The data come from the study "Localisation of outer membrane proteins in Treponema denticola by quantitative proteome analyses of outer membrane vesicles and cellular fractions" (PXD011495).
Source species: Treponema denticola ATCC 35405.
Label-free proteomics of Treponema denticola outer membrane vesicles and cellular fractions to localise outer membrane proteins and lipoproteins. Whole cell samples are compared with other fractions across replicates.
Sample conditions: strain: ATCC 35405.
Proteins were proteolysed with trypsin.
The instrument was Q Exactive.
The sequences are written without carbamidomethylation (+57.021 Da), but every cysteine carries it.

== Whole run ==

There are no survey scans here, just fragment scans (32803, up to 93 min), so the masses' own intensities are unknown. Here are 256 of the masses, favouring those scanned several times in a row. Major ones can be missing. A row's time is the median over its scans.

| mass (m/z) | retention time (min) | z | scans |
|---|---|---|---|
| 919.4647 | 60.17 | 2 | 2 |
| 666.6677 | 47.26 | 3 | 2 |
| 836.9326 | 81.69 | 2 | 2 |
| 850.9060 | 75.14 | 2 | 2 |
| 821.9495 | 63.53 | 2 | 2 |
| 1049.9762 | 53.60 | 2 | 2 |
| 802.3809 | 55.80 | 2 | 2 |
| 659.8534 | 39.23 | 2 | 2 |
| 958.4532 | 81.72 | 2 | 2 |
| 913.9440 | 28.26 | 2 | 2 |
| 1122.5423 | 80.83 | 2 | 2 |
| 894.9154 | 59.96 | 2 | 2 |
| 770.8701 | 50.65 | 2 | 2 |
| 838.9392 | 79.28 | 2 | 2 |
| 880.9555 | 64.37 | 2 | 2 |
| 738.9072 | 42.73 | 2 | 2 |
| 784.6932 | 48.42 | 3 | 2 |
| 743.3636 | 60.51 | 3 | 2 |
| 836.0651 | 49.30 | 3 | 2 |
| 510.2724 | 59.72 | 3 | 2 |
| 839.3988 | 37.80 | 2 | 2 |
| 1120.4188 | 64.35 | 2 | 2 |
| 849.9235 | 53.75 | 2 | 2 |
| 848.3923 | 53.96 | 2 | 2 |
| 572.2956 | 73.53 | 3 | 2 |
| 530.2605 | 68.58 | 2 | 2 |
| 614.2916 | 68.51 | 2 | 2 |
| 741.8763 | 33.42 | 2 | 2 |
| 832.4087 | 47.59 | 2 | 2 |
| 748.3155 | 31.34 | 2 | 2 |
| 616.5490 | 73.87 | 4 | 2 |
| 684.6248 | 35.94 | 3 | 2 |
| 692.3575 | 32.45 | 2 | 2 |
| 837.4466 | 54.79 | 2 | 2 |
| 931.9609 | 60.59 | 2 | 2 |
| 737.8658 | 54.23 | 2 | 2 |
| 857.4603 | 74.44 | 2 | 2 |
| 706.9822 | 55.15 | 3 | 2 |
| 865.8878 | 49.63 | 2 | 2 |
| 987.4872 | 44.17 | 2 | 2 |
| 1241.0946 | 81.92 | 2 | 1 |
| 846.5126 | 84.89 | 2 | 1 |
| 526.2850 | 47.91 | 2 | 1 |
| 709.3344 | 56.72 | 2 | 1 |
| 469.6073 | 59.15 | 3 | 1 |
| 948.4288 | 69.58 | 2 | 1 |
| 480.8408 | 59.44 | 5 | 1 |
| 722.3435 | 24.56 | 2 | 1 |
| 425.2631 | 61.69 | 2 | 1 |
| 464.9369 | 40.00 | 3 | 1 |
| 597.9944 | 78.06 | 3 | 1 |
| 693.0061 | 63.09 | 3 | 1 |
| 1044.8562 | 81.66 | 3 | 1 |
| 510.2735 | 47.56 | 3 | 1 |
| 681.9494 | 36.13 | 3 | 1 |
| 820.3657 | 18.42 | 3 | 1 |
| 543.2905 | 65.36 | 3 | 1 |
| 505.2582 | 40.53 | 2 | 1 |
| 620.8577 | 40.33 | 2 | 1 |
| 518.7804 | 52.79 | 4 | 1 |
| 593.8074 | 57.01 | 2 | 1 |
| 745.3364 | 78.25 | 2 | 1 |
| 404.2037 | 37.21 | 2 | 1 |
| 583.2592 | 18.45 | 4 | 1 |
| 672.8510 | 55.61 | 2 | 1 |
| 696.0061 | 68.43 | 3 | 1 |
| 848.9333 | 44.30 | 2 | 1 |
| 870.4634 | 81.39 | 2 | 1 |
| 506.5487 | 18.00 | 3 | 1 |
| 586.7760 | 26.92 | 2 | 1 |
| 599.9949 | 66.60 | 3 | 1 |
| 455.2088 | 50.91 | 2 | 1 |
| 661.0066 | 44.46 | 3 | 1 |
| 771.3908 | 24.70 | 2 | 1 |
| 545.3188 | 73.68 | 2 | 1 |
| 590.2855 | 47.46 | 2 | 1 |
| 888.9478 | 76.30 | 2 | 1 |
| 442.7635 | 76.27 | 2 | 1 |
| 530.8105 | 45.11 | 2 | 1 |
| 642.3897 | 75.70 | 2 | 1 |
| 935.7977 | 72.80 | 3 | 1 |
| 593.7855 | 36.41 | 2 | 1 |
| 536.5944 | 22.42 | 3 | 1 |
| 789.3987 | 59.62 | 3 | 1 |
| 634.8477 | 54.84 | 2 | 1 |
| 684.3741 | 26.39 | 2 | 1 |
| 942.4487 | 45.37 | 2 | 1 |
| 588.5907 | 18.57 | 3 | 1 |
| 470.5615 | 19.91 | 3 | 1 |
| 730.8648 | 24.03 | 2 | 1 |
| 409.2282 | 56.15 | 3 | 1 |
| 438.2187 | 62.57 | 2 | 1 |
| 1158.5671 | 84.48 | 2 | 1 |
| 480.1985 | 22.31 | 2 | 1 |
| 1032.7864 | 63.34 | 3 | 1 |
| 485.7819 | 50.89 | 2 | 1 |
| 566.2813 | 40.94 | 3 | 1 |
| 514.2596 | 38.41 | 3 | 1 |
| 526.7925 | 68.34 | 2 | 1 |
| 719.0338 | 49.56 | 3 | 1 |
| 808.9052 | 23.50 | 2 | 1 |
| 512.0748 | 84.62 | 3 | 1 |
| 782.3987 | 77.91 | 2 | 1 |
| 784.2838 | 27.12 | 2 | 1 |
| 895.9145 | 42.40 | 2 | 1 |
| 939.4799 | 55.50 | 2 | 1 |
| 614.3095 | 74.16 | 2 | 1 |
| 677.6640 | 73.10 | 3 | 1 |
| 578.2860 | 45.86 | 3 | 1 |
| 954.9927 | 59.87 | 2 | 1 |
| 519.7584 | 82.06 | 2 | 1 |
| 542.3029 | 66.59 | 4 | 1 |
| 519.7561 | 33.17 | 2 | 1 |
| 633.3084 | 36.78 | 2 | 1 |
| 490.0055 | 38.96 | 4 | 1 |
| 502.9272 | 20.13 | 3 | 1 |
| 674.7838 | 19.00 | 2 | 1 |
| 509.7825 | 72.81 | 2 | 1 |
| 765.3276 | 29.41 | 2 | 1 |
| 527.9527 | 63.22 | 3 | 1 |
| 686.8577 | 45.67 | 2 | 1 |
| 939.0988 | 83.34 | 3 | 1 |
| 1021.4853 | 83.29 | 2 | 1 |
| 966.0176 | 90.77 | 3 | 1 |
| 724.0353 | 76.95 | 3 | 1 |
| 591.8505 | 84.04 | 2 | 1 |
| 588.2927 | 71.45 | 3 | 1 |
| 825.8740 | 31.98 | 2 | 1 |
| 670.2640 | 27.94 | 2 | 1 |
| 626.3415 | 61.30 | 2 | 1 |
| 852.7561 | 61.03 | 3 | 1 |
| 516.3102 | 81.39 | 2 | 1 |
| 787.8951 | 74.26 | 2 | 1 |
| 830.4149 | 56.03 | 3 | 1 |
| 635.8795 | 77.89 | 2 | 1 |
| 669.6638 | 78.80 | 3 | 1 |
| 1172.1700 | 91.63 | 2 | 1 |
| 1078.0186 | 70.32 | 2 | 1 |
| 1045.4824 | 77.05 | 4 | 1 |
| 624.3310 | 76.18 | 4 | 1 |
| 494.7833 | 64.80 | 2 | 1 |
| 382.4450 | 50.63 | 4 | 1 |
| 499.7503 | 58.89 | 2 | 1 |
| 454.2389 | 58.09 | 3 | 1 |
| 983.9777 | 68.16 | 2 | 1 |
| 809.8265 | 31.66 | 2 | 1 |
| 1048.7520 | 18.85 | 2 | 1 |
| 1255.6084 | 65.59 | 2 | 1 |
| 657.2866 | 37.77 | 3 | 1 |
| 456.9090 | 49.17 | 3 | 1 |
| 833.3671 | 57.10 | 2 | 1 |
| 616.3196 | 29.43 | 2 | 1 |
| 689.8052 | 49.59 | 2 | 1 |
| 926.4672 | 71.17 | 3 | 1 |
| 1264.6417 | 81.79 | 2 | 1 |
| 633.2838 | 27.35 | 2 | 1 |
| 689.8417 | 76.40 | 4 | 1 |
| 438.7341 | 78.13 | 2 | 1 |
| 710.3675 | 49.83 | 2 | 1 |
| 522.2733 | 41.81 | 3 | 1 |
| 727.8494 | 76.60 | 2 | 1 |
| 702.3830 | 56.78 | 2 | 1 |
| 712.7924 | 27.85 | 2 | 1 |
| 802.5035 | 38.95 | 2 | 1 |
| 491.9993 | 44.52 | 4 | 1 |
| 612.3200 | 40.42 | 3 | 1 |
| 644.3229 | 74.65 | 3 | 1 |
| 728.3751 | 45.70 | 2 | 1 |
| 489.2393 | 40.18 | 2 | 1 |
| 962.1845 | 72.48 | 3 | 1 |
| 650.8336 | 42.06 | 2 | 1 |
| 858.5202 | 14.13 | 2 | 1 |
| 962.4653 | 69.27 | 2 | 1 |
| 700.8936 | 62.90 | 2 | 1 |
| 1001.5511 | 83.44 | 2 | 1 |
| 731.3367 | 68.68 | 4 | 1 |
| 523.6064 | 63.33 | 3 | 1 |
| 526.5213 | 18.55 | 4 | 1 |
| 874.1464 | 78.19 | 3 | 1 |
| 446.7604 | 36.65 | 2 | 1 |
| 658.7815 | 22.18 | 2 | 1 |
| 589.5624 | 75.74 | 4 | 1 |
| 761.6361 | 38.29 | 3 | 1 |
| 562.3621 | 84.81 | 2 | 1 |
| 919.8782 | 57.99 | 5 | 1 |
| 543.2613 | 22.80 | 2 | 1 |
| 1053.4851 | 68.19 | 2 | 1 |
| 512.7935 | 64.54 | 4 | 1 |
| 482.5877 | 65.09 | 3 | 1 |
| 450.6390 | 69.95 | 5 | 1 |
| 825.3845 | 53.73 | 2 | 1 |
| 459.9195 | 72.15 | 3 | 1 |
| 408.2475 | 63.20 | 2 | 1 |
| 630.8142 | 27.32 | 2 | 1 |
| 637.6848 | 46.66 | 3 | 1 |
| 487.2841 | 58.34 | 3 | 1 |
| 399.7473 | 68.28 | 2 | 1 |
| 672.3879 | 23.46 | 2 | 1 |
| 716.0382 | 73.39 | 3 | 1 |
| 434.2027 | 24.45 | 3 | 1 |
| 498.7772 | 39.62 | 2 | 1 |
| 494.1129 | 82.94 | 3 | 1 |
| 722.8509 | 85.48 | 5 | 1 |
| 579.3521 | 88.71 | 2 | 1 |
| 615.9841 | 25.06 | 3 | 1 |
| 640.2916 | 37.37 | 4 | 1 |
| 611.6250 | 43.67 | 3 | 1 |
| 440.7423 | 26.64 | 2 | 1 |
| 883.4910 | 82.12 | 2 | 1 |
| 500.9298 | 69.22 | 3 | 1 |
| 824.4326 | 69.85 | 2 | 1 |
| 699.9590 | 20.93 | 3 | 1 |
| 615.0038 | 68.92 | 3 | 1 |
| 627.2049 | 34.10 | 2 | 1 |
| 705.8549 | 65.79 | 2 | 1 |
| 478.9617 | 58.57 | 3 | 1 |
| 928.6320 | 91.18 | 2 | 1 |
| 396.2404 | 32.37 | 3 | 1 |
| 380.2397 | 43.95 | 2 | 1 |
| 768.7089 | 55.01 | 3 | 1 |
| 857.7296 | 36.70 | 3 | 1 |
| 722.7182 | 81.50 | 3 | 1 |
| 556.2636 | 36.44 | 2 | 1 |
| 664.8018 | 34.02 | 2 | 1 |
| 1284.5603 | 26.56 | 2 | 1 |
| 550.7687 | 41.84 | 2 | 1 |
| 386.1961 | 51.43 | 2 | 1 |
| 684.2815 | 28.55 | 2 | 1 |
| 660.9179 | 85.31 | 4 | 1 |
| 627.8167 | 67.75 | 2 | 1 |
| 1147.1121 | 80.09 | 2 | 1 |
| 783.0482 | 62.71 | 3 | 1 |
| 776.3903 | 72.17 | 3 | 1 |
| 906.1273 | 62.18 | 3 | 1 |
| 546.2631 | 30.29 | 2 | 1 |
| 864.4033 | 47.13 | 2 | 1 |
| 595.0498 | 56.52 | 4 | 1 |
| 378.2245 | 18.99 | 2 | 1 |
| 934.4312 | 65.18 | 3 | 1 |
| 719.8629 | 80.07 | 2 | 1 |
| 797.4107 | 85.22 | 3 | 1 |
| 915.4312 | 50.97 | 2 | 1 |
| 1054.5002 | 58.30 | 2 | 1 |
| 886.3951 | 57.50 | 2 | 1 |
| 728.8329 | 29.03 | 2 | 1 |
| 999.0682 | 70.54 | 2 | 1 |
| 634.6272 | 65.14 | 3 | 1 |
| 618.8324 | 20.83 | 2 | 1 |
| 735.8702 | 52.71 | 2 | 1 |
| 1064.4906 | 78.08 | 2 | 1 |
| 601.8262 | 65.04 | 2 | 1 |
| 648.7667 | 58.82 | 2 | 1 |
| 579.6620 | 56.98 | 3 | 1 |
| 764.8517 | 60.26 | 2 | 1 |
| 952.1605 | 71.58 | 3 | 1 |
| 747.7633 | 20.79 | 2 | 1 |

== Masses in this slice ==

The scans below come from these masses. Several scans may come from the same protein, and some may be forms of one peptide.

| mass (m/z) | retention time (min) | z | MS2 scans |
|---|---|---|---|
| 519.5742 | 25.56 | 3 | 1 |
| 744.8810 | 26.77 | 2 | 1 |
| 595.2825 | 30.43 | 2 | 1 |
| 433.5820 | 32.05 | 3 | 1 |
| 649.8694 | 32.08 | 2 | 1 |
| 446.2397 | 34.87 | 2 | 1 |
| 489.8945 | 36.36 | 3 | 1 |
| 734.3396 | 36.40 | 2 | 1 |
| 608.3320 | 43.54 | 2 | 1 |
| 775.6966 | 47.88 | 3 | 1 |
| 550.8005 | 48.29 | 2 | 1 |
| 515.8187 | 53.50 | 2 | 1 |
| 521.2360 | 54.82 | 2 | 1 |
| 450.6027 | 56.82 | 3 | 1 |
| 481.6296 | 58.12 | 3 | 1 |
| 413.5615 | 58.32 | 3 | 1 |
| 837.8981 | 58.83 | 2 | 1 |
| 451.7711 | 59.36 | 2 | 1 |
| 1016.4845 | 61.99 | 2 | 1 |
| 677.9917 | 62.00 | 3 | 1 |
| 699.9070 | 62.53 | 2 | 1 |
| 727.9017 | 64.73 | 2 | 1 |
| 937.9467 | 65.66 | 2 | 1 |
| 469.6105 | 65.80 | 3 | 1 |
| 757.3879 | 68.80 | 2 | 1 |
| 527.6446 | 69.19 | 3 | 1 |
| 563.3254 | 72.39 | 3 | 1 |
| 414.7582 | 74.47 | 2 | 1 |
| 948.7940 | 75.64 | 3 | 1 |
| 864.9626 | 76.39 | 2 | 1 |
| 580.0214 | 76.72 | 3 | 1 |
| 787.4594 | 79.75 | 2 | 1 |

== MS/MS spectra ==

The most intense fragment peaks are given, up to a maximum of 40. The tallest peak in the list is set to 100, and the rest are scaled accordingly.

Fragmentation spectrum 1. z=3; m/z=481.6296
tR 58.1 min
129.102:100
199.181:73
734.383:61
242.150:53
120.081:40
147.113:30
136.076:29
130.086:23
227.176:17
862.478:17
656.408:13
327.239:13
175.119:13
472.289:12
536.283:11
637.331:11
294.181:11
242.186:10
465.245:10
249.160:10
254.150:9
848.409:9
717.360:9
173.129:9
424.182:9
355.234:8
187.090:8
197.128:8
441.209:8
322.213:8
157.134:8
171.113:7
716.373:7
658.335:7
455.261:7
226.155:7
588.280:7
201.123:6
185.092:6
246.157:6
Match: IIAGLIKPTAGNFK (secure)
Protein: ABC transporter, ATP-binding protein (TDE_0167, Q73RC3)
Fragment annotation: 120.081 [imm. F] | 129.102 [y1-18] | 130.086 [y1-17] | 147.113 [y1] | 171.113 [internal GL] | 199.181 [a2] | 226.155 [internal KP] | 227.176 [b2] | 242.150 [internal IAG] | 242.186 [internal IK] | 294.181 [y2] | 327.239 [a4] | 355.234 [b4] | 441.209 [internal PTAGN] | 465.245 [y4] | 536.283 [y5] | 588.280 [internal PTAGNF] | 637.331 [y6] | 716.373 [y7-18] | 717.360 [y7-17] | 734.383 [y7] | 862.478 [y8]

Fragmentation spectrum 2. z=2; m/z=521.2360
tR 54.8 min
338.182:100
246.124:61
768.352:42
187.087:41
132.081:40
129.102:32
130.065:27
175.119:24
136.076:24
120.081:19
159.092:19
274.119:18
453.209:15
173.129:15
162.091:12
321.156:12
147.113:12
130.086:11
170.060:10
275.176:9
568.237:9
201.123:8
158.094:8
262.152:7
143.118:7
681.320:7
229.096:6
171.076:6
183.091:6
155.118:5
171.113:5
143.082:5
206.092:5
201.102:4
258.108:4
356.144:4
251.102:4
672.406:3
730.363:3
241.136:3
Match: SWSIDDYR (secure)
Protein: TldD/PmbA family protein (TDE_2406, Q73JL2)
Fragment annotation: 136.076 [imm. Y] | 158.094 [y1-17] | 159.092 [imm. W] | 173.129 [internal SI-28] | 175.119 [y1] | 201.123 [internal SI] | 246.124 [a2] | 274.119 [b2] | 321.156 [y2-17] | 338.182 [y2] | 453.209 [y3] | 568.237 [y4] | 681.320 [y5] | 768.352 [y6]

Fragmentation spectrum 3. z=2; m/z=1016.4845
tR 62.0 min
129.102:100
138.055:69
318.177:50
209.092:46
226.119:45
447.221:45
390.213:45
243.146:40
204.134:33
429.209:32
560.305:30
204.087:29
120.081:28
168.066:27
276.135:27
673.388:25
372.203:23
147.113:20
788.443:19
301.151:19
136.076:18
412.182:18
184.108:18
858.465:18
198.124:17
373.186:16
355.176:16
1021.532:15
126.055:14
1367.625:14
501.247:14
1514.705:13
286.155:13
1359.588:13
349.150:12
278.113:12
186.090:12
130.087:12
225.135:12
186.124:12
Match: NKFQFGCEYGQLIENGK (secure)
Protein: TldD/PmbA family protein (TDE_2406, Q73JL2)
Fragment annotation: 120.081 [imm. F] | 129.102 [y1-18] | 130.087 [y1-17] | 136.076 [imm. Y] | 147.113 [y1] | 186.124 [y2-18] | 204.134 [y2] | 225.135 [b2-18] | 226.119 [b2-17] | 243.146 [b2] | 276.135 [internal FQ] | 301.151 [y3-17] | 318.177 [y3] | 349.150 [internal YGQ] | 372.203 [b3-18] | 373.186 [b3-17] | 390.213 [b3] | 429.209 [y4-18] | 447.221 [y4] | 501.247 [b4-17] | 560.305 [y5] | 673.388 [y6] | 858.465 [y8] | 1021.532 [y9] | 1359.588 [b11] | 1367.625 [y12] | 1514.705 [y13]

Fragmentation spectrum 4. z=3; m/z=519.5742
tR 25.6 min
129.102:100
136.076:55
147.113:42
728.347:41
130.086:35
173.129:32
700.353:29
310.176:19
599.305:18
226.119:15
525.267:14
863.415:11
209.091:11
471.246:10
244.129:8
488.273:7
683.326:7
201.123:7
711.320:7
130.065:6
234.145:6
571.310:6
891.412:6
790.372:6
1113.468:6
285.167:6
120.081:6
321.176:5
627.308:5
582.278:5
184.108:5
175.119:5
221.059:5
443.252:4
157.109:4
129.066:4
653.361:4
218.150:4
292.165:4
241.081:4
Match: not identified

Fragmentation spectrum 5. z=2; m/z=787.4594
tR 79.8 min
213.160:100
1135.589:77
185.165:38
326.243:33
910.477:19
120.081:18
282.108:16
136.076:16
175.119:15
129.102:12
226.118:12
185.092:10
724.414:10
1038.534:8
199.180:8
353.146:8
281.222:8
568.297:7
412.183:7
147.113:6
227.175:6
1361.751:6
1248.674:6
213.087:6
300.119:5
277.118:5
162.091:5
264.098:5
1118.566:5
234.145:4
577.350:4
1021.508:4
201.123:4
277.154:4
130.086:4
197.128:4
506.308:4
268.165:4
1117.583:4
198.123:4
Match: IVLLPQGEFAAFLR (secure)
Protein: Nuclease SbcCD, C subunit, putative (TDE_0171, Q73RB9)
Fragment annotation: 120.081 [imm. F] | 175.119 [y1] | 185.165 [a2] | 198.123 [internal PQ-28] | 199.180 [internal LL-28] | 213.160 [b2] | 226.118 [internal PQ] | 227.175 [internal LL] | 277.118 [internal EF] | 326.243 [b3] | 412.183 [internal PQGE] | 506.308 [y4] | 568.297 [y10^2] | 577.350 [y5] | 724.414 [y6] | 910.477 [y8] | 1021.508 [y9-17] | 1038.534 [y9] | 1117.583 [y10-18] | 1118.566 [y10-17] | 1135.589 [y10] | 1248.674 [y11] | 1361.751 [y12]

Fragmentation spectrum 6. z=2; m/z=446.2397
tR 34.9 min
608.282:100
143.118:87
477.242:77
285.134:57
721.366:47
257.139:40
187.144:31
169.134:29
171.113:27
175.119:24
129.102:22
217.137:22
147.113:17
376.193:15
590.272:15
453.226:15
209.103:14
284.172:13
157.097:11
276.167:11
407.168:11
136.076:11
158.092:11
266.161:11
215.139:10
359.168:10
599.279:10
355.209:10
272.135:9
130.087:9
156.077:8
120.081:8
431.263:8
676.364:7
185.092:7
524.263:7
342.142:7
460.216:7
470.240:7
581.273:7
Match: GIIMTSNR (secure)
Protein: TldD/PmbA family protein (TDE_2406, Q73JL2)
Fragment annotation: 143.118 [a2] | 158.092 [y1-17] | 171.113 [b2] | 175.119 [y1] | 272.135 [y2-17] | 359.168 [y3-17] | 376.193 [y3] | 460.216 [y4-17] | 477.242 [y4] | 590.272 [y5-18] | 608.282 [y5] | 721.366 [y6]
Likely interfering peptide: HFPAATLEDAHK (3+), giving 147.113 [y1] | 284.172 [y2] | 285.134 [b2] | 355.209 [y3] | 453.226 [b4] | 524.263 [b5] | 599.279 [y5]

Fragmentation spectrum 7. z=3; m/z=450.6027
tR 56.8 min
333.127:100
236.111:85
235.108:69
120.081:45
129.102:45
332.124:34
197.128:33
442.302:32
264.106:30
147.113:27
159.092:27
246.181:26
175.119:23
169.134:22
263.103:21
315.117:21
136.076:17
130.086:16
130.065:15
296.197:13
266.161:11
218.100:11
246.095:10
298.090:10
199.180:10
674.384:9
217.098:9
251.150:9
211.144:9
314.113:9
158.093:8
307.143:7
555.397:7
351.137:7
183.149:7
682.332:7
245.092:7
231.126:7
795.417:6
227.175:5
Match: KHTEWILPVVK (secure)
Protein: tRNA N6-adenosine threonylcarbamoyltransferase (tsaD, Q73JV7)
Fragment annotation: 129.102 [y1-18] | 130.086 [y1-17] | 147.113 [y1] | 159.092 [imm. W] | 246.181 [y2] | 266.161 [b2] | 442.302 [y4] | 682.332 [b5] | 795.417 [b6]

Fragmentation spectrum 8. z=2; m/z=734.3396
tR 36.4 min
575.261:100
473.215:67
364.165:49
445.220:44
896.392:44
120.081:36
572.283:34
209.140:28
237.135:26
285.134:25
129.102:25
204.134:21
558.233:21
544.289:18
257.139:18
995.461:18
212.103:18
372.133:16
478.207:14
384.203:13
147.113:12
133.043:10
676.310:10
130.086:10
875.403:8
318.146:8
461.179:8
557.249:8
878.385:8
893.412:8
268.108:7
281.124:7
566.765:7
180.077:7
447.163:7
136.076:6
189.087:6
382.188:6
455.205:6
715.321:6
Match: STFHVYGTPNCGK (secure)
Protein: TldD/PmbA family protein (TDE_2406, Q73JL2)
Fragment annotation: 120.081 [imm. F] | 129.102 [y1-18] | 130.086 [y1-17] | 133.043 [imm. C(cam)] | 136.076 [imm. Y] | 147.113 [y1] | 189.087 [b2] | 204.134 [y2] | 209.140 [internal HV-28] | 212.103 [internal PN] | 237.135 [internal HV] | 257.139 [internal FH-28] | 285.134 [internal FH] | 318.146 [b3-18] | 364.165 [y3] | 372.133 [internal PNC] | 384.203 [internal FHV] | 445.220 [a4] | 455.205 [b4-18] | 461.179 [y4-17] | 473.215 [b4] | 478.207 [y4] | 544.289 [a5] | 558.233 [y5-17] | 566.765 [y10^2] | 572.283 [b5] | 575.261 [y5] | 676.310 [y6] | 715.321 [y7-18] | 875.403 [b8-18] | 878.385 [y8-18] | 893.412 [b8] | 896.392 [y8] | 995.461 [y9]

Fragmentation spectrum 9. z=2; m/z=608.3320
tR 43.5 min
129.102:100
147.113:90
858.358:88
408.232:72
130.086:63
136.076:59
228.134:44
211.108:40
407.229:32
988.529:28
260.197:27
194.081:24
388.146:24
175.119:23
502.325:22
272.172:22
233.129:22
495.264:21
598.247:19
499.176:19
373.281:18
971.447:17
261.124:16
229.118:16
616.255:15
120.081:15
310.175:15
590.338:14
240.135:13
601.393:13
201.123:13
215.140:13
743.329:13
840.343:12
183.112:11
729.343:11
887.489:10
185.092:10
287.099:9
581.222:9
Match: VQTGNDVEIIK (secure)
Protein: Uncharacterized protein (TDE_1471, Q73MN7)
Fragment annotation: 129.102 [y1-18] | 130.086 [y1-17] | 147.113 [y1] | 211.108 [b2-17] | 228.134 [b2] | 260.197 [y2] | 287.099 [internal GND] | 373.281 [y3] | 388.146 [internal TGND] | 502.325 [y4] | 598.247 [b6-17] | 601.393 [y5] | 887.489 [y8] | 988.529 [y9]

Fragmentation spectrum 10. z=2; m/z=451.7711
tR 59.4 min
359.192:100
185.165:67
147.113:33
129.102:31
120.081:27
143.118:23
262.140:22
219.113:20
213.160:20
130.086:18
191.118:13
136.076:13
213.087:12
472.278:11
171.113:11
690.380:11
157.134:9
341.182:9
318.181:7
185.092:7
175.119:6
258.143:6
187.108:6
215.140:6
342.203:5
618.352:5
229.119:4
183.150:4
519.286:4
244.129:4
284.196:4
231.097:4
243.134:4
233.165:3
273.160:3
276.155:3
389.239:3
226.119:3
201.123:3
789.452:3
Match: IVAFLPDK (secure)
Protein: ABC transporter, ATP-binding protein (TDE_0167, Q73RC3)
Fragment annotation: 120.081 [imm. F] | 129.102 [y1-18] | 130.086 [y1-17] | 143.118 [internal VA-28] | 147.113 [y1] | 171.113 [internal VA] | 185.092 [internal PD-28] | 185.165 [a2] | 191.118 [internal AF-28] | 213.087 [internal PD] | 213.160 [b2] | 219.113 [internal AF] | 244.129 [y2-18] | 262.140 [y2] | 284.196 [b3] | 318.181 [internal VAF] | 341.182 [y3-18] | 359.192 [y3] | 472.278 [y4] | 690.380 [y6] | 789.452 [y7]

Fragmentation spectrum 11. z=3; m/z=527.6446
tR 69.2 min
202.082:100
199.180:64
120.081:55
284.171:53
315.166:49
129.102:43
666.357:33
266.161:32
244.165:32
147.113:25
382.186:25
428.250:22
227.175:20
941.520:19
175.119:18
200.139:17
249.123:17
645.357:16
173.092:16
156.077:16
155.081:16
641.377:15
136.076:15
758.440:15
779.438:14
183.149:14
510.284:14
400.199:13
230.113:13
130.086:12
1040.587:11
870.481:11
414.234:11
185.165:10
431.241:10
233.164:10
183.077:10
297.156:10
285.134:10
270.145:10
Match: ILSNIVATQIPFHK (secure)
Protein: tRNA N6-adenosine threonylcarbamoyltransferase (tsaD, Q73JV7)
Fragment annotation: 120.081 [imm. F] | 129.102 [y1-18] | 130.086 [y1-17] | 147.113 [y1] | 199.180 [a2] | 227.175 [b2] | 266.161 [y2-18] | 284.171 [y2] | 297.156 [internal LSN-18] | 315.166 [internal LSN] | 382.186 [internal PFH] | 414.234 [internal SNIV] | 428.250 [b4] | 431.241 [y3] | 510.284 [y4-18] | 641.377 [y5] | 870.481 [y7] | 941.520 [y8] | 1040.587 [y9]

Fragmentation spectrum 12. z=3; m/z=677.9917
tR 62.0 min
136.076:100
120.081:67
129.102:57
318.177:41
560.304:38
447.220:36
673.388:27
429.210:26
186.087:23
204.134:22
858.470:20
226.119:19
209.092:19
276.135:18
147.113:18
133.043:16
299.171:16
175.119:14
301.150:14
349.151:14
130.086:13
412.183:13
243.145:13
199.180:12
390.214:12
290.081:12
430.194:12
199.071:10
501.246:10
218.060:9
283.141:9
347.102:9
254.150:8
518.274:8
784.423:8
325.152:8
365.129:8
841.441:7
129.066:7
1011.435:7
Same neutral mass as scan 3, at another charge and at about the same time. The peaks in common include that scan's b3, y1, y2, y3, y4, y5, y6 and y8.
Match: NKFQFGCEYGQLIENGK (secure)
Protein: TldD/PmbA family protein (TDE_2406, Q73JL2)
Fragment annotation: 120.081 [imm. F] | 129.102 [y1-18] | 130.086 [y1-17] | 133.043 [imm. C(cam)] | 136.076 [imm. Y] | 147.113 [y1] | 186.087 [internal GQ] | 204.134 [y2] | 218.060 [internal GC] | 226.119 [b2-17] | 243.145 [b2] | 276.135 [internal FQ] | 290.081 [internal CE] | 299.171 [internal GQL] | 301.150 [y3-17] | 318.177 [y3] | 347.102 [internal GCE] | 349.151 [internal YGQ] | 365.129 [internal FGC] | 390.214 [b3] | 429.210 [y4-18] | 430.194 [y4-17] | 447.220 [y4] | 501.246 [b4-17] | 518.274 [b4] | 560.304 [y5] | 673.388 [y6] | 784.423 [y7-17] | 841.441 [y8-17] | 858.470 [y8] | 1011.435 [b8]

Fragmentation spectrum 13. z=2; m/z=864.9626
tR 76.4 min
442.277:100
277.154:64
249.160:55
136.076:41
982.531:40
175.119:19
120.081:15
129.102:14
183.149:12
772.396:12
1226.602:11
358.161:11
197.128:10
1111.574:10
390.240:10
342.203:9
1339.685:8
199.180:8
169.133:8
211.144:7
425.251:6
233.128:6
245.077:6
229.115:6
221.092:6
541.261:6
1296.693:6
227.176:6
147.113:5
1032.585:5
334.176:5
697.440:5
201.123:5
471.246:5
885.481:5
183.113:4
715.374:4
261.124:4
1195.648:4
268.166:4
Match: LYILDEPLGGTDPVAR (secure)
Protein: ABC transporter, ATP-binding protein (TDE_0167, Q73RC3)
Fragment annotation: 136.076 [imm. Y] | 169.133 [internal PV-28] | 175.119 [y1] | 183.149 [internal PL-28] | 197.128 [internal PV] | 199.180 [internal IL-28] | 211.144 [internal PL] | 227.176 [internal IL] | 245.077 [internal DE] | 249.160 [a2] | 268.166 [internal PLG] | 277.154 [b2] | 342.203 [internal ILD] | 358.161 [internal LDE] | 390.240 [b3] | 425.251 [y4-17] | 442.277 [y4] | 471.246 [internal ILDE] | 541.261 [internal PLGGTD] | 715.374 [y7] | 772.396 [y8] | 885.481 [y9] | 982.531 [y10] | 1111.574 [y11] | 1226.602 [y12] | 1339.685 [y13]

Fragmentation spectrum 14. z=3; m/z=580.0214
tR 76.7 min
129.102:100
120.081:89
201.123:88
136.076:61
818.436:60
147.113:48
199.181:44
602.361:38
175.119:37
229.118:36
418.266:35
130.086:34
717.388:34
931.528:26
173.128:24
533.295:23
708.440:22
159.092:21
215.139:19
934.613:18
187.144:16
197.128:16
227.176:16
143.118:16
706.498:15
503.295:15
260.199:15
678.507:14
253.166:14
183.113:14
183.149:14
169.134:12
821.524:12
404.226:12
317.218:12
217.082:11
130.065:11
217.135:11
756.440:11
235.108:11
Match: ILLRPLLDASIDTGLK (secure)
Protein: tRNA N6-adenosine threonylcarbamoyltransferase (tsaD, Q73JV7)
Fragment annotation: 129.102 [y1-18] | 130.086 [y1-17] | 147.113 [y1] | 199.181 [a2] | 201.123 [y4-17^2] | 227.176 [b2] | 260.199 [y2] | 317.218 [y3] | 418.266 [y4] | 533.295 [y5] | 678.507 [a6] | 706.498 [b6] | 756.440 [y14^2] | 934.613 [b8]

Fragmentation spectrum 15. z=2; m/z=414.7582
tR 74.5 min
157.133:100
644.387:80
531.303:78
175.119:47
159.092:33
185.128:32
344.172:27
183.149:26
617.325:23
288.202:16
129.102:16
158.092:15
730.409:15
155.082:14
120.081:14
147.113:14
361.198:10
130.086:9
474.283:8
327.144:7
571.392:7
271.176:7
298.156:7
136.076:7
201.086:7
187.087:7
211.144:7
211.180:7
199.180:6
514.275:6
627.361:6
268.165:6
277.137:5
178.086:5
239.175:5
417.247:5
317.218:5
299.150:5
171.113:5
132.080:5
Match: ALLGLWR (probable)
Protein: Multidrug-efflux transporter (TDE_0621, Q73Q23)
Fragment annotation: 157.133 [a2] | 158.092 [y1-17] | 159.092 [imm. W] | 171.113 [internal LG] | 175.119 [y1] | 185.128 [b2] | 344.172 [y2-17] | 361.198 [y2] | 474.283 [y3] | 514.275 [y4-17] | 531.303 [y4] | 627.361 [y5-17] | 644.387 [y5]

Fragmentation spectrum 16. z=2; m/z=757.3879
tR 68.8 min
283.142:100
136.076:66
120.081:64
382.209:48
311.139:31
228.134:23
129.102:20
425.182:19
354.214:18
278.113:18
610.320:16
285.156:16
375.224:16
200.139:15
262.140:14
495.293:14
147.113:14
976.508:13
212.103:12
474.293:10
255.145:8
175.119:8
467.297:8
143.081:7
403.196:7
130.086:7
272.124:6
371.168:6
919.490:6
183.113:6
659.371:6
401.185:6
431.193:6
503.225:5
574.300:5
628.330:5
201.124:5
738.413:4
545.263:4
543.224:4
Match: FYNLGYPGGAVIDK (secure)
Protein: tRNA N6-adenosine threonylcarbamoyltransferase (tsaD, Q73JV7)
Fragment annotation: 120.081 [imm. F] | 129.102 [y1-18] | 130.086 [y1-17] | 136.076 [imm. Y] | 147.113 [y1] | 200.139 [internal NL-28] | 212.103 [internal PGG] | 228.134 [internal NL] | 262.140 [y2] | 278.113 [internal YN] | 283.142 [a2] | 285.156 [internal NLG] | 311.139 [b2] | 375.224 [y3] | 382.209 [internal PGGAV] | 425.182 [b3] | 474.293 [y4] | 495.293 [internal PGGAVI] | 659.371 [y7] | 738.413 [y8-18] | 919.490 [y9] | 976.508 [y10]

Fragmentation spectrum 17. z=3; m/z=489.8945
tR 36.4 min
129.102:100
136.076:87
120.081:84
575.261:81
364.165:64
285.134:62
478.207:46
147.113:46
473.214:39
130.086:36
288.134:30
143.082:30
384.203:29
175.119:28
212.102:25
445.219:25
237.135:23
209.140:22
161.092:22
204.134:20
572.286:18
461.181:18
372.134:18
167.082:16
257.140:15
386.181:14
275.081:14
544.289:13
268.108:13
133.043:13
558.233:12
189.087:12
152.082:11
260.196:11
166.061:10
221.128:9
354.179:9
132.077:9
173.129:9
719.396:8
The same neutral mass as scan 8, in a different charge state and at about the same time. The peaks in common include that scan's b2, b4, b5, y1, y2, y3, y4 and y5.
Match: STFHVYGTPNCGK (secure)
Protein: TldD/PmbA family protein (TDE_2406, Q73JL2)
Fragment annotation: 120.081 [imm. F] | 129.102 [y1-18] | 130.086 [y1-17] | 133.043 [imm. C(cam)] | 136.076 [imm. Y] | 147.113 [y1] | 161.092 [a2] | 189.087 [b2] | 204.134 [y2] | 209.140 [internal HV-28] | 212.102 [internal PN] | 237.135 [internal HV] | 257.140 [internal FH-28] | 275.081 [internal NC] | 285.134 [internal FH] | 288.134 [y5^2] | 364.165 [y3] | 372.134 [internal PNC] | 384.203 [internal FHV] | 386.181 [internal TFH] | 445.219 [a4] | 461.181 [y4-17] | 473.214 [b4] | 478.207 [y4] | 544.289 [a5] | 558.233 [y5-17] | 572.286 [b5] | 575.261 [y5]

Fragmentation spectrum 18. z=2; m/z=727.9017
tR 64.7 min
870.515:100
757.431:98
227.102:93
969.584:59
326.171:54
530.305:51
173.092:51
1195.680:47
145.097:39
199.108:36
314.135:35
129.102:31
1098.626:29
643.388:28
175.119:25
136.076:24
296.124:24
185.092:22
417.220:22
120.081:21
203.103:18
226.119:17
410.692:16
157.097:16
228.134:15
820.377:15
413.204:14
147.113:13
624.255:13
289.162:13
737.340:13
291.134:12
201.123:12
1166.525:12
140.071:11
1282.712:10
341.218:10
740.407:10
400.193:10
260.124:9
Match: TASPEVINIIQNR (secure)
Protein: Glycosyl transferase, group 2 family protein (TDE_1429, Q73MS8)
Fragment annotation: 145.097 [a2] | 157.097 [internal SP-28] | 173.092 [b2] | 175.119 [y1] | 185.092 [internal SP] | 199.108 [internal PE-28] | 227.102 [internal PE] | 228.134 [internal IN] | 260.124 [b3] | 289.162 [y2] | 296.124 [internal SPE-18] | 314.135 [internal SPE] | 326.171 [internal PEV] | 341.218 [internal INI] | 400.193 [y3-17] | 413.204 [internal SPEV] | 417.220 [y3] | 530.305 [y4] | 643.388 [y5] | 740.407 [y6-17] | 757.431 [y6] | 870.515 [y7] | 969.584 [y8] | 1098.626 [y9] | 1195.680 [y10] | 1282.712 [y11]

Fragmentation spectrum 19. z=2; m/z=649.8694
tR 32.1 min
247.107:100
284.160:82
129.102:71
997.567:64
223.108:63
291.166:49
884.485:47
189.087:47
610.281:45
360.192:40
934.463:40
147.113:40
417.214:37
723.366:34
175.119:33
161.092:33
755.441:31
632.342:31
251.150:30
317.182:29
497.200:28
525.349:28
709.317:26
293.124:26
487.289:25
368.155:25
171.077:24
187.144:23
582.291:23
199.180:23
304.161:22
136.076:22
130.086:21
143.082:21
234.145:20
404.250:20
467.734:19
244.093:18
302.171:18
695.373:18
Match: STILETEHLKK (secure)
Protein: ABC transporter, ATP-binding protein (TDE_0167, Q73RC3)
Fragment annotation: 129.102 [y1-18] | 130.086 [y1-17] | 147.113 [y1] | 161.092 [a2] | 171.077 [b2-18] | 189.087 [b2] | 284.160 [b3-18] | 302.171 [b3] | 368.155 [internal TEH] | 497.200 [internal ETEH] | 525.349 [y4] | 755.441 [y6] | 884.485 [y7] | 997.567 [y8]

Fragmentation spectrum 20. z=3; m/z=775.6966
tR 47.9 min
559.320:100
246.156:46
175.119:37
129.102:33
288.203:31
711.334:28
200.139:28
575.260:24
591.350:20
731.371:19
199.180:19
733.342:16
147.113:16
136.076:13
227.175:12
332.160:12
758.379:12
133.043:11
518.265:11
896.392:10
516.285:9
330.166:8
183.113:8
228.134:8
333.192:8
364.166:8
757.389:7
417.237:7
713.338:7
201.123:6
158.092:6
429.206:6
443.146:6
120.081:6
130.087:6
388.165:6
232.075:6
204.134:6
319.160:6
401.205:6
Compared with scan 8, the neutral mass is about 857.40 Da heavier. The peaks in common include that scan's y1, y2, y3, y5 and y8.
Match: NLCAVGDKSTFHVYGTPNCGK (probable)
Protein: TldD/PmbA family protein (TDE_2406, Q73JL2)
Fragment annotation: 120.081 [imm. F] | 129.102 [y1-18] | 130.087 [y1-17] | 133.043 [imm. C(cam)] | 136.076 [imm. Y] | 147.113 [y1] | 200.139 [a2] | 204.134 [y2] | 228.134 [b2] | 364.166 [y3] | 388.165 [b3] | 575.260 [y5] | 896.392 [y8]

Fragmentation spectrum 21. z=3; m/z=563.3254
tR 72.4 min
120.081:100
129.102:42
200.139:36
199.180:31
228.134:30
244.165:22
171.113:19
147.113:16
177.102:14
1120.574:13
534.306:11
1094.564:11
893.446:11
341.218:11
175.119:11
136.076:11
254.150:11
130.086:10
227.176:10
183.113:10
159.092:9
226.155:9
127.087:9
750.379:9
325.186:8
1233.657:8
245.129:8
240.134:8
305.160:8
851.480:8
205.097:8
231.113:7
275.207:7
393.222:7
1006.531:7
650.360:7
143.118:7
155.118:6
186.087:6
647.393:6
Match: ILNIINLNEKEFAR isolated at M+1 (secure)
Protein: Nuclease SbcCD, C subunit, putative (TDE_0171, Q73RB9)
Fragment annotation: 120.081 [imm. F] | 175.119 [y1] | 199.180 [a2] | 227.176 [b2] | 341.218 [b3] | 393.222 [y3] | 650.360 [y5] | 893.446 [y7] | 1006.531 [y8] | 1120.574 [y9] | 1233.657 [y10]

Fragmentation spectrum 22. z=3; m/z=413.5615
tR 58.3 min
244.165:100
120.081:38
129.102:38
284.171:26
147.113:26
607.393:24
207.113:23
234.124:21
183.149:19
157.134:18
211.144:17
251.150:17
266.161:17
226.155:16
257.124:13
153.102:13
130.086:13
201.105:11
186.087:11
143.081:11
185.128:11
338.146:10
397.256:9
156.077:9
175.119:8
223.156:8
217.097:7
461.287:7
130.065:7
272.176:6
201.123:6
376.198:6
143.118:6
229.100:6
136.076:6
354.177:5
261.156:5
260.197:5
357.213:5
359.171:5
Match: AANFPMPIIHK (secure)
Protein: tRNA N6-adenosine threonylcarbamoyltransferase (tsaD, Q73JV7)
Fragment annotation: 120.081 [imm. F] | 129.102 [y1-18] | 130.086 [y1-17] | 143.081 [b2] | 147.113 [y1] | 257.124 [b3] | 266.161 [y2-18] | 284.171 [y2] | 359.171 [internal NFP] | 397.256 [y3] | 461.287 [internal PIIH] | 607.393 [y5]

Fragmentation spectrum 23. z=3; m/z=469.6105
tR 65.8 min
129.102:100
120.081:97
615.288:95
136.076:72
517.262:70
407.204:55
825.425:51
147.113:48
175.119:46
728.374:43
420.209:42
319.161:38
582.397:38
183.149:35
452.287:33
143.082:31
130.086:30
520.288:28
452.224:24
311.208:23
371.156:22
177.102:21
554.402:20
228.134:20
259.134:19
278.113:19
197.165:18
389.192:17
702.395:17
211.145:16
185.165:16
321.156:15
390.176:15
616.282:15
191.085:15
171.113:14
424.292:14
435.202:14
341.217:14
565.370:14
Match: KIINIPLYNYR (secure)
Protein: Glycosyl transferase, group 2 family protein (TDE_1429, Q73MS8)
Fragment annotation: 136.076 [imm. Y] | 175.119 [y1] | 321.156 [y2-17] | 341.217 [internal IIN] | 435.202 [y3-17] | 452.224 [y3] | 452.287 [b4-17] | 554.402 [a5] | 565.370 [b5-17] | 582.397 [b5] | 615.288 [y4] | 728.374 [y5] | 825.425 [y6]

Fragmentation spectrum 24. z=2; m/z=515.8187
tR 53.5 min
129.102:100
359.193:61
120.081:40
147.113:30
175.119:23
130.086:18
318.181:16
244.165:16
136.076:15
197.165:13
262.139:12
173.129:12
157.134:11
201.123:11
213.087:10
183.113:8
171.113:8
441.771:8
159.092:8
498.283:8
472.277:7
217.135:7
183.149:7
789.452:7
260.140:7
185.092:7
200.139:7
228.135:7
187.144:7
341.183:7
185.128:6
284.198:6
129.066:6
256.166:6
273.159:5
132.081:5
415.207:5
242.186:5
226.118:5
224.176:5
Relative to scan 10, the neutral mass is about 128.10 Da heavier. Recurring here: that scan's y1, y2, y3, y4 and y7.
Match: KIVAFLPDK (secure)
Protein: ABC transporter, ATP-binding protein (TDE_0167, Q73RC3)
Fragment annotation: 120.081 [imm. F] | 129.102 [y1-18] | 130.086 [y1-17] | 147.113 [y1] | 224.176 [b2-18] | 242.186 [b2] | 262.139 [y2] | 284.198 [internal IVA] | 318.181 [internal VAF] | 341.183 [y3-18] | 359.193 [y3] | 472.277 [y4] | 789.452 [y7]

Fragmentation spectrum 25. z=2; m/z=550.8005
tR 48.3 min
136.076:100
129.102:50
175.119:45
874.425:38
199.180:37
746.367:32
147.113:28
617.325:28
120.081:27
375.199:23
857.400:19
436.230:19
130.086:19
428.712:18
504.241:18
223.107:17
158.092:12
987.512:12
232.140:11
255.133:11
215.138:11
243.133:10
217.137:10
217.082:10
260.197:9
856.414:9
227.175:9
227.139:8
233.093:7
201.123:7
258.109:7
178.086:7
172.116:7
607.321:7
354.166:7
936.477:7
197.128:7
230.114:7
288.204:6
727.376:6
Match: ILQELEAER (secure)
Protein: HEAT repeat domain protein (TDE_0534, Q73QA9)
Fragment annotation: 158.092 [y1-17] | 175.119 [y1] | 199.180 [a2] | 215.138 [internal EL-28] | 227.175 [b2] | 230.114 [internal QE-28] | 243.133 [internal EL] | 258.109 [internal QE] | 375.199 [y3] | 428.712 [y7-18^2] | 504.241 [y4] | 617.325 [y5] | 746.367 [y6] | 856.414 [y7-18] | 857.400 [y7-17] | 874.425 [y7] | 987.512 [y8]

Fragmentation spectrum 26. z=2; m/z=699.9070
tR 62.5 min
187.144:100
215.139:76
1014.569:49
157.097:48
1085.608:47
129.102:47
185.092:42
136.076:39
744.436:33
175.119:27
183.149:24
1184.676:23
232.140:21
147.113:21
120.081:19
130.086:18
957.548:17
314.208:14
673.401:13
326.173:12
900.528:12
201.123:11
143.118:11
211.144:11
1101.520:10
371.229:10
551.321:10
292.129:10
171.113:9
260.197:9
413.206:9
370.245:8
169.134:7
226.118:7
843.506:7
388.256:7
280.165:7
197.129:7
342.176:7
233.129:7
Match: TIVAGGGVAANSLLR (secure)
Protein: tRNA N6-adenosine threonylcarbamoyltransferase (tsaD, Q73JV7)
Fragment annotation: 129.102 [internal GV-28] | 143.118 [internal VA-28] | 157.097 [internal GV] | 171.113 [internal VA] | 175.119 [y1] | 187.144 [a2] | 197.129 [b2-18] | 201.123 [internal SL] | 215.139 [b2] | 314.208 [b3] | 673.401 [y6] | 744.436 [y7] | 843.506 [y8] | 900.528 [y9] | 957.548 [y10] | 1014.569 [y11] | 1085.608 [y12] | 1184.676 [y13]

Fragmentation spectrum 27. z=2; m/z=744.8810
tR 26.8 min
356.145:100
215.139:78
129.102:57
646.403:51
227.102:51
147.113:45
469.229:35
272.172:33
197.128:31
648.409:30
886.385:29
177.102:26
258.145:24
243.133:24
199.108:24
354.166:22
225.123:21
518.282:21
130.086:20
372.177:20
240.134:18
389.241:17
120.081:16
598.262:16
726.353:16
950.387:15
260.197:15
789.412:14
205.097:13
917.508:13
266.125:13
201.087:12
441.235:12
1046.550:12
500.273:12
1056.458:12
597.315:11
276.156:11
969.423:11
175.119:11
Match: EIEAEKENNTALK (secure)
Protein: Nuclease SbcCD, C subunit, putative (TDE_0171, Q73RB9)
Fragment annotation: 129.102 [y1-18] | 130.086 [y1-17] | 147.113 [y1] | 215.139 [a2] | 225.123 [b2-18] | 243.133 [b2] | 260.197 [y2] | 354.166 [b3-18] | 372.177 [b3] | 789.412 [y7] | 917.508 [y8] | 1046.550 [y9]

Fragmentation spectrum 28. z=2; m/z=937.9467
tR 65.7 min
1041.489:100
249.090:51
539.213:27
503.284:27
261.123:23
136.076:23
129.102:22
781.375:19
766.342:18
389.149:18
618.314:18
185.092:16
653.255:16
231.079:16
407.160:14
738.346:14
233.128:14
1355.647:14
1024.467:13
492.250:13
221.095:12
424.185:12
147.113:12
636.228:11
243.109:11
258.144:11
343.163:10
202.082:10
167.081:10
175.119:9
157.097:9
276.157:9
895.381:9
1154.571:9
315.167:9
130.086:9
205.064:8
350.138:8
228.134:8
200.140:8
Match: M[Oxidation]TTGISNIPYYDNLEK (secure)
Protein: Glycosyl transferase, group 2 family protein (TDE_1429, Q73MS8)
Fragment annotation: 129.102 [y1-18] | 130.086 [y1-17] | 136.076 [imm. Y] | 147.113 [y1] | 185.092 [b2-64] | 200.140 [internal NI-28] | 202.082 [internal SN] | 221.095 [a2] | 228.134 [internal NI] | 231.079 [b2-18] | 233.128 [internal PY-28] | 249.090 [b2] | 258.144 [y2-18] | 261.123 [internal PY] | 276.157 [y2] | 315.167 [internal ISN] | 343.163 [b4-64] | 350.138 [b3] | 389.149 [b4-18] | 407.160 [b4] | 424.185 [internal PYY] | 503.284 [y4] | 539.213 [internal PYYD] | 618.314 [y5] | 653.255 [internal PYYDN] | 766.342 [internal PYYDNL] | 781.375 [y6] | 1024.467 [y8-17] | 1041.489 [y8] | 1154.571 [y9] | 1355.647 [y11]

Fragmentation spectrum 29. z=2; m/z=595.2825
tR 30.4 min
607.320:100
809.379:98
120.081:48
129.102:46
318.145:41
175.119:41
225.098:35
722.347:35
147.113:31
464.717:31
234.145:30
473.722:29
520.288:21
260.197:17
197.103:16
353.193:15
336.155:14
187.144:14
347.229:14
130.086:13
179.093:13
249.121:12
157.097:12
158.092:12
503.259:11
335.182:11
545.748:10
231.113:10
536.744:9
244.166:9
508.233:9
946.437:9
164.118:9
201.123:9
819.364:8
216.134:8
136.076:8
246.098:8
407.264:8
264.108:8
Match: unknown

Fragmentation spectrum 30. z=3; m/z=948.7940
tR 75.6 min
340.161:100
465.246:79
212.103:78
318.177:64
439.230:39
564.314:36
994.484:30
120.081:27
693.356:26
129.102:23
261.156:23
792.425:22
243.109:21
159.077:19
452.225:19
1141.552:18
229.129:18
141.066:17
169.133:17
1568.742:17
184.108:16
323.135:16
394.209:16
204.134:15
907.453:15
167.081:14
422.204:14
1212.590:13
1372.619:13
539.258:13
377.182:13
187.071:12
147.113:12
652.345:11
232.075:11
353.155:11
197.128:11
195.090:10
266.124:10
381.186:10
Match: GEPNQVISVGHASPVCAFSDVEVFGGGK (secure)
Protein: TldD/PmbA family protein (TDE_2406, Q73JL2)
Fragment annotation: 120.081 [imm. F] | 129.102 [y1-18] | 147.113 [y1] | 159.077 [a2] | 169.133 [internal PV-28] | 184.108 [internal PN-28] | 187.071 [b2] | 197.128 [internal PV] | 204.134 [y2] | 212.103 [internal PN] | 232.075 [internal CA] | 243.109 [internal NQ] | 261.156 [y3] | 266.124 [internal GHA] | 318.177 [y4] | 340.161 [internal PNQ] | 353.155 [internal GHAS] | 381.186 [internal SVGH] | 439.230 [internal PNQV] | 465.246 [y5] | 564.314 [y6] | 693.356 [y7] | 792.425 [y8] | 907.453 [y9] | 994.484 [y10] | 1141.552 [y11] | 1212.590 [y12] | 1372.619 [y13] | 1568.742 [y15]

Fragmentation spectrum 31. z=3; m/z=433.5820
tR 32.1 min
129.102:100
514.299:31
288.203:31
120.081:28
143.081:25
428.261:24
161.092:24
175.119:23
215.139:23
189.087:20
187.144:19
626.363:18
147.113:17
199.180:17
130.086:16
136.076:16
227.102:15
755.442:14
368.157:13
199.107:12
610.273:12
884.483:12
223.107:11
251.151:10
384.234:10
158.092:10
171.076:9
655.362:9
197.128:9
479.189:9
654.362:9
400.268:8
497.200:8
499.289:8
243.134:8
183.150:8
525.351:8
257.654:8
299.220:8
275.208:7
The same neutral mass as scan 19, at another charge and at about the same time. Shared peaks include that scan's b2, y1, y4, y6 and y7.
Match: STILETEHLKK (secure)
Protein: ABC transporter, ATP-binding protein (TDE_0167, Q73RC3)
Fragment annotation: 129.102 [y1-18] | 130.086 [y1-17] | 147.113 [y1] | 161.092 [a2] | 171.076 [b2-18] | 189.087 [b2] | 275.208 [y2] | 368.157 [internal TEH] | 497.200 [internal ETEH] | 499.289 [y8^2] | 525.351 [y4] | 755.442 [y6] | 884.483 [y7]

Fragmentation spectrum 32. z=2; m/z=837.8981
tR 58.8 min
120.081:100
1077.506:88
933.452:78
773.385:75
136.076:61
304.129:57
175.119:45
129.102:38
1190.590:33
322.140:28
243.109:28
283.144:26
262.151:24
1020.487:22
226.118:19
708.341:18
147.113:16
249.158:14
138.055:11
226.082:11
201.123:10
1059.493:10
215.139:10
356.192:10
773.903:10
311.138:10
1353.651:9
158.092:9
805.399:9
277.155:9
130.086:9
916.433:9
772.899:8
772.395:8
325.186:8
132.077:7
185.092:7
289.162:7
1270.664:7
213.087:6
Match: SSFYLGSPQGSFQNR (secure)
Protein: ATPase (TDE_1402, Q73MV5)
Fragment annotation: 120.081 [imm. F] | 136.076 [imm. Y] | 158.092 [y1-17] | 175.119 [y1] | 185.092 [internal SP] | 226.118 [internal PQ] | 243.109 [internal QN] | 249.158 [internal YL-28] | 277.155 [internal YL] | 283.144 [internal FY-28] | 289.162 [y2] | 304.129 [b3-18] | 311.138 [internal FY] | 322.140 [b3] | 708.341 [y6] | 916.433 [y8-17] | 933.452 [y8] | 1020.487 [y9] | 1059.493 [y10-18] | 1077.506 [y10] | 1190.590 [y11] | 1353.651 [y12]

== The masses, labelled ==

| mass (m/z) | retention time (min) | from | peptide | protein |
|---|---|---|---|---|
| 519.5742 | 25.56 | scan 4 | not assigned | - |
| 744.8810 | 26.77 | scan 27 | EIEAEKENNTALK | Nuclease SbcCD, C subunit, putative (Q73RB9) |
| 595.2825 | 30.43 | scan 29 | not assigned | - |
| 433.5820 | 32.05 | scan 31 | STILETEHLKK | ABC transporter, ATP-binding protein (Q73RC3) |
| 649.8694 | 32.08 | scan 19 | STILETEHLKK | ABC transporter, ATP-binding protein (Q73RC3) |
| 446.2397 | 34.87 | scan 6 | GIIMTSNR | TldD/PmbA family protein (Q73JL2) |
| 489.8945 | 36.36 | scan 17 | STFHVYGTPNCGK | TldD/PmbA family protein (Q73JL2) |
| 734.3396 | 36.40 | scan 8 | STFHVYGTPNCGK | TldD/PmbA family protein (Q73JL2) |
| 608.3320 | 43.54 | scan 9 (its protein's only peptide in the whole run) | VQTGNDVEIIK | Uncharacterized protein (Q73MN7) (rests on one peptide) |
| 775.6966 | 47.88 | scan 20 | NLCAVGDKSTFHVYGTPNCGK | TldD/PmbA family protein (Q73JL2) |
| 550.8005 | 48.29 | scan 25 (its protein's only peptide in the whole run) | ILQELEAER | HEAT repeat domain protein (Q73QA9) (rests on one peptide) |
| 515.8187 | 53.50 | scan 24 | KIVAFLPDK | ABC transporter, ATP-binding protein (Q73RC3) |
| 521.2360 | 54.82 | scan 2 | SWSIDDYR | TldD/PmbA family protein (Q73JL2) |
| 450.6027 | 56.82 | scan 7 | KHTEWILPVVK | tsaD |
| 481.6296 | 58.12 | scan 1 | IIAGLIKPTAGNFK | ABC transporter, ATP-binding protein (Q73RC3) |
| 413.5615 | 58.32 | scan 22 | AANFPMPIIHK | tsaD |
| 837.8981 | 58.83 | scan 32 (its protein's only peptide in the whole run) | SSFYLGSPQGSFQNR | ATPase (Q73MV5) (rests on one peptide) |
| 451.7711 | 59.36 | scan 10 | IVAFLPDK | ABC transporter, ATP-binding protein (Q73RC3) |
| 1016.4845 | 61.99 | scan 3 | NKFQFGCEYGQLIENGK | TldD/PmbA family protein (Q73JL2) |
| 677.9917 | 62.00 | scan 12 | NKFQFGCEYGQLIENGK | TldD/PmbA family protein (Q73JL2) |
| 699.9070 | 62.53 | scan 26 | TIVAGGGVAANSLLR | tsaD |
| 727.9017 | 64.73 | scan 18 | TASPEVINIIQNR | Glycosyl transferase, group 2 family protein (Q73MS8) |
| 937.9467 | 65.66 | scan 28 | M[Oxidation]TTGISNIPYYDNLEK | Glycosyl transferase, group 2 family protein (Q73MS8) |
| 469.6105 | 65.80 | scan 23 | KIINIPLYNYR | Glycosyl transferase, group 2 family protein (Q73MS8) |
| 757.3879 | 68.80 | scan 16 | FYNLGYPGGAVIDK | tsaD |
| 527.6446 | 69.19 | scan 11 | ILSNIVATQIPFHK | tsaD |
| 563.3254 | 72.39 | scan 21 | ILNIINLNEKEFAR isolated at M+1 | Nuclease SbcCD, C subunit, putative (Q73RB9) |
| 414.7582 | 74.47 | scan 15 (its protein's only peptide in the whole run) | ALLGLWR | Multidrug-efflux transporter (Q73Q23) (rests on one peptide) |
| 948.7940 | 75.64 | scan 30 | GEPNQVISVGHASPVCAFSDVEVFGGGK | TldD/PmbA family protein (Q73JL2) |
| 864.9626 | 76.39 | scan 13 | LYILDEPLGGTDPVAR | ABC transporter, ATP-binding protein (Q73RC3) |
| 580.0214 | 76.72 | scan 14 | ILLRPLLDASIDTGLK | tsaD |
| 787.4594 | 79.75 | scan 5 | IVLLPQGEFAAFLR | Nuclease SbcCD, C subunit, putative (Q73RB9) |

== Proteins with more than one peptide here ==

- Scans 1, 10, 13, 19, 24 and 31: 5 peptides of ABC transporter, ATP-binding protein (TDE_0167, Q73RC3). These scans cover residues 2-12, 50-63, 75-83 and 149-164 of its 233 residues.
- Scans 2, 3, 6, 8, 12, 17, 20 and 30: 6 peptides of TldD/PmbA family protein (TDE_2406, Q73JL2). These scans cover residues 388-420 and 440-488 of its 488 residues.
- Scans 5, 21 and 27: 3 peptides of Nuclease SbcCD, C subunit, putative (TDE_0171, Q73RB9). These scans cover residues 135-162 and 340-352 of its 1030 residues.
- Scans 7, 11, 14, 16, 22 and 26: 6 peptides of tRNA N6-adenosine threonylcarbamoyltransferase (tsaD, Q73JV7). These scans cover residues 24-37, 50-60, 171-184, 193-203 and 249-279 of its 338 residues.
- Scans 18, 23 and 28: 3 peptides of Glycosyl transferase, group 2 family protein (TDE_1429, Q73MS8). These scans cover residues 192-218 and 264-276 of its 327 residues.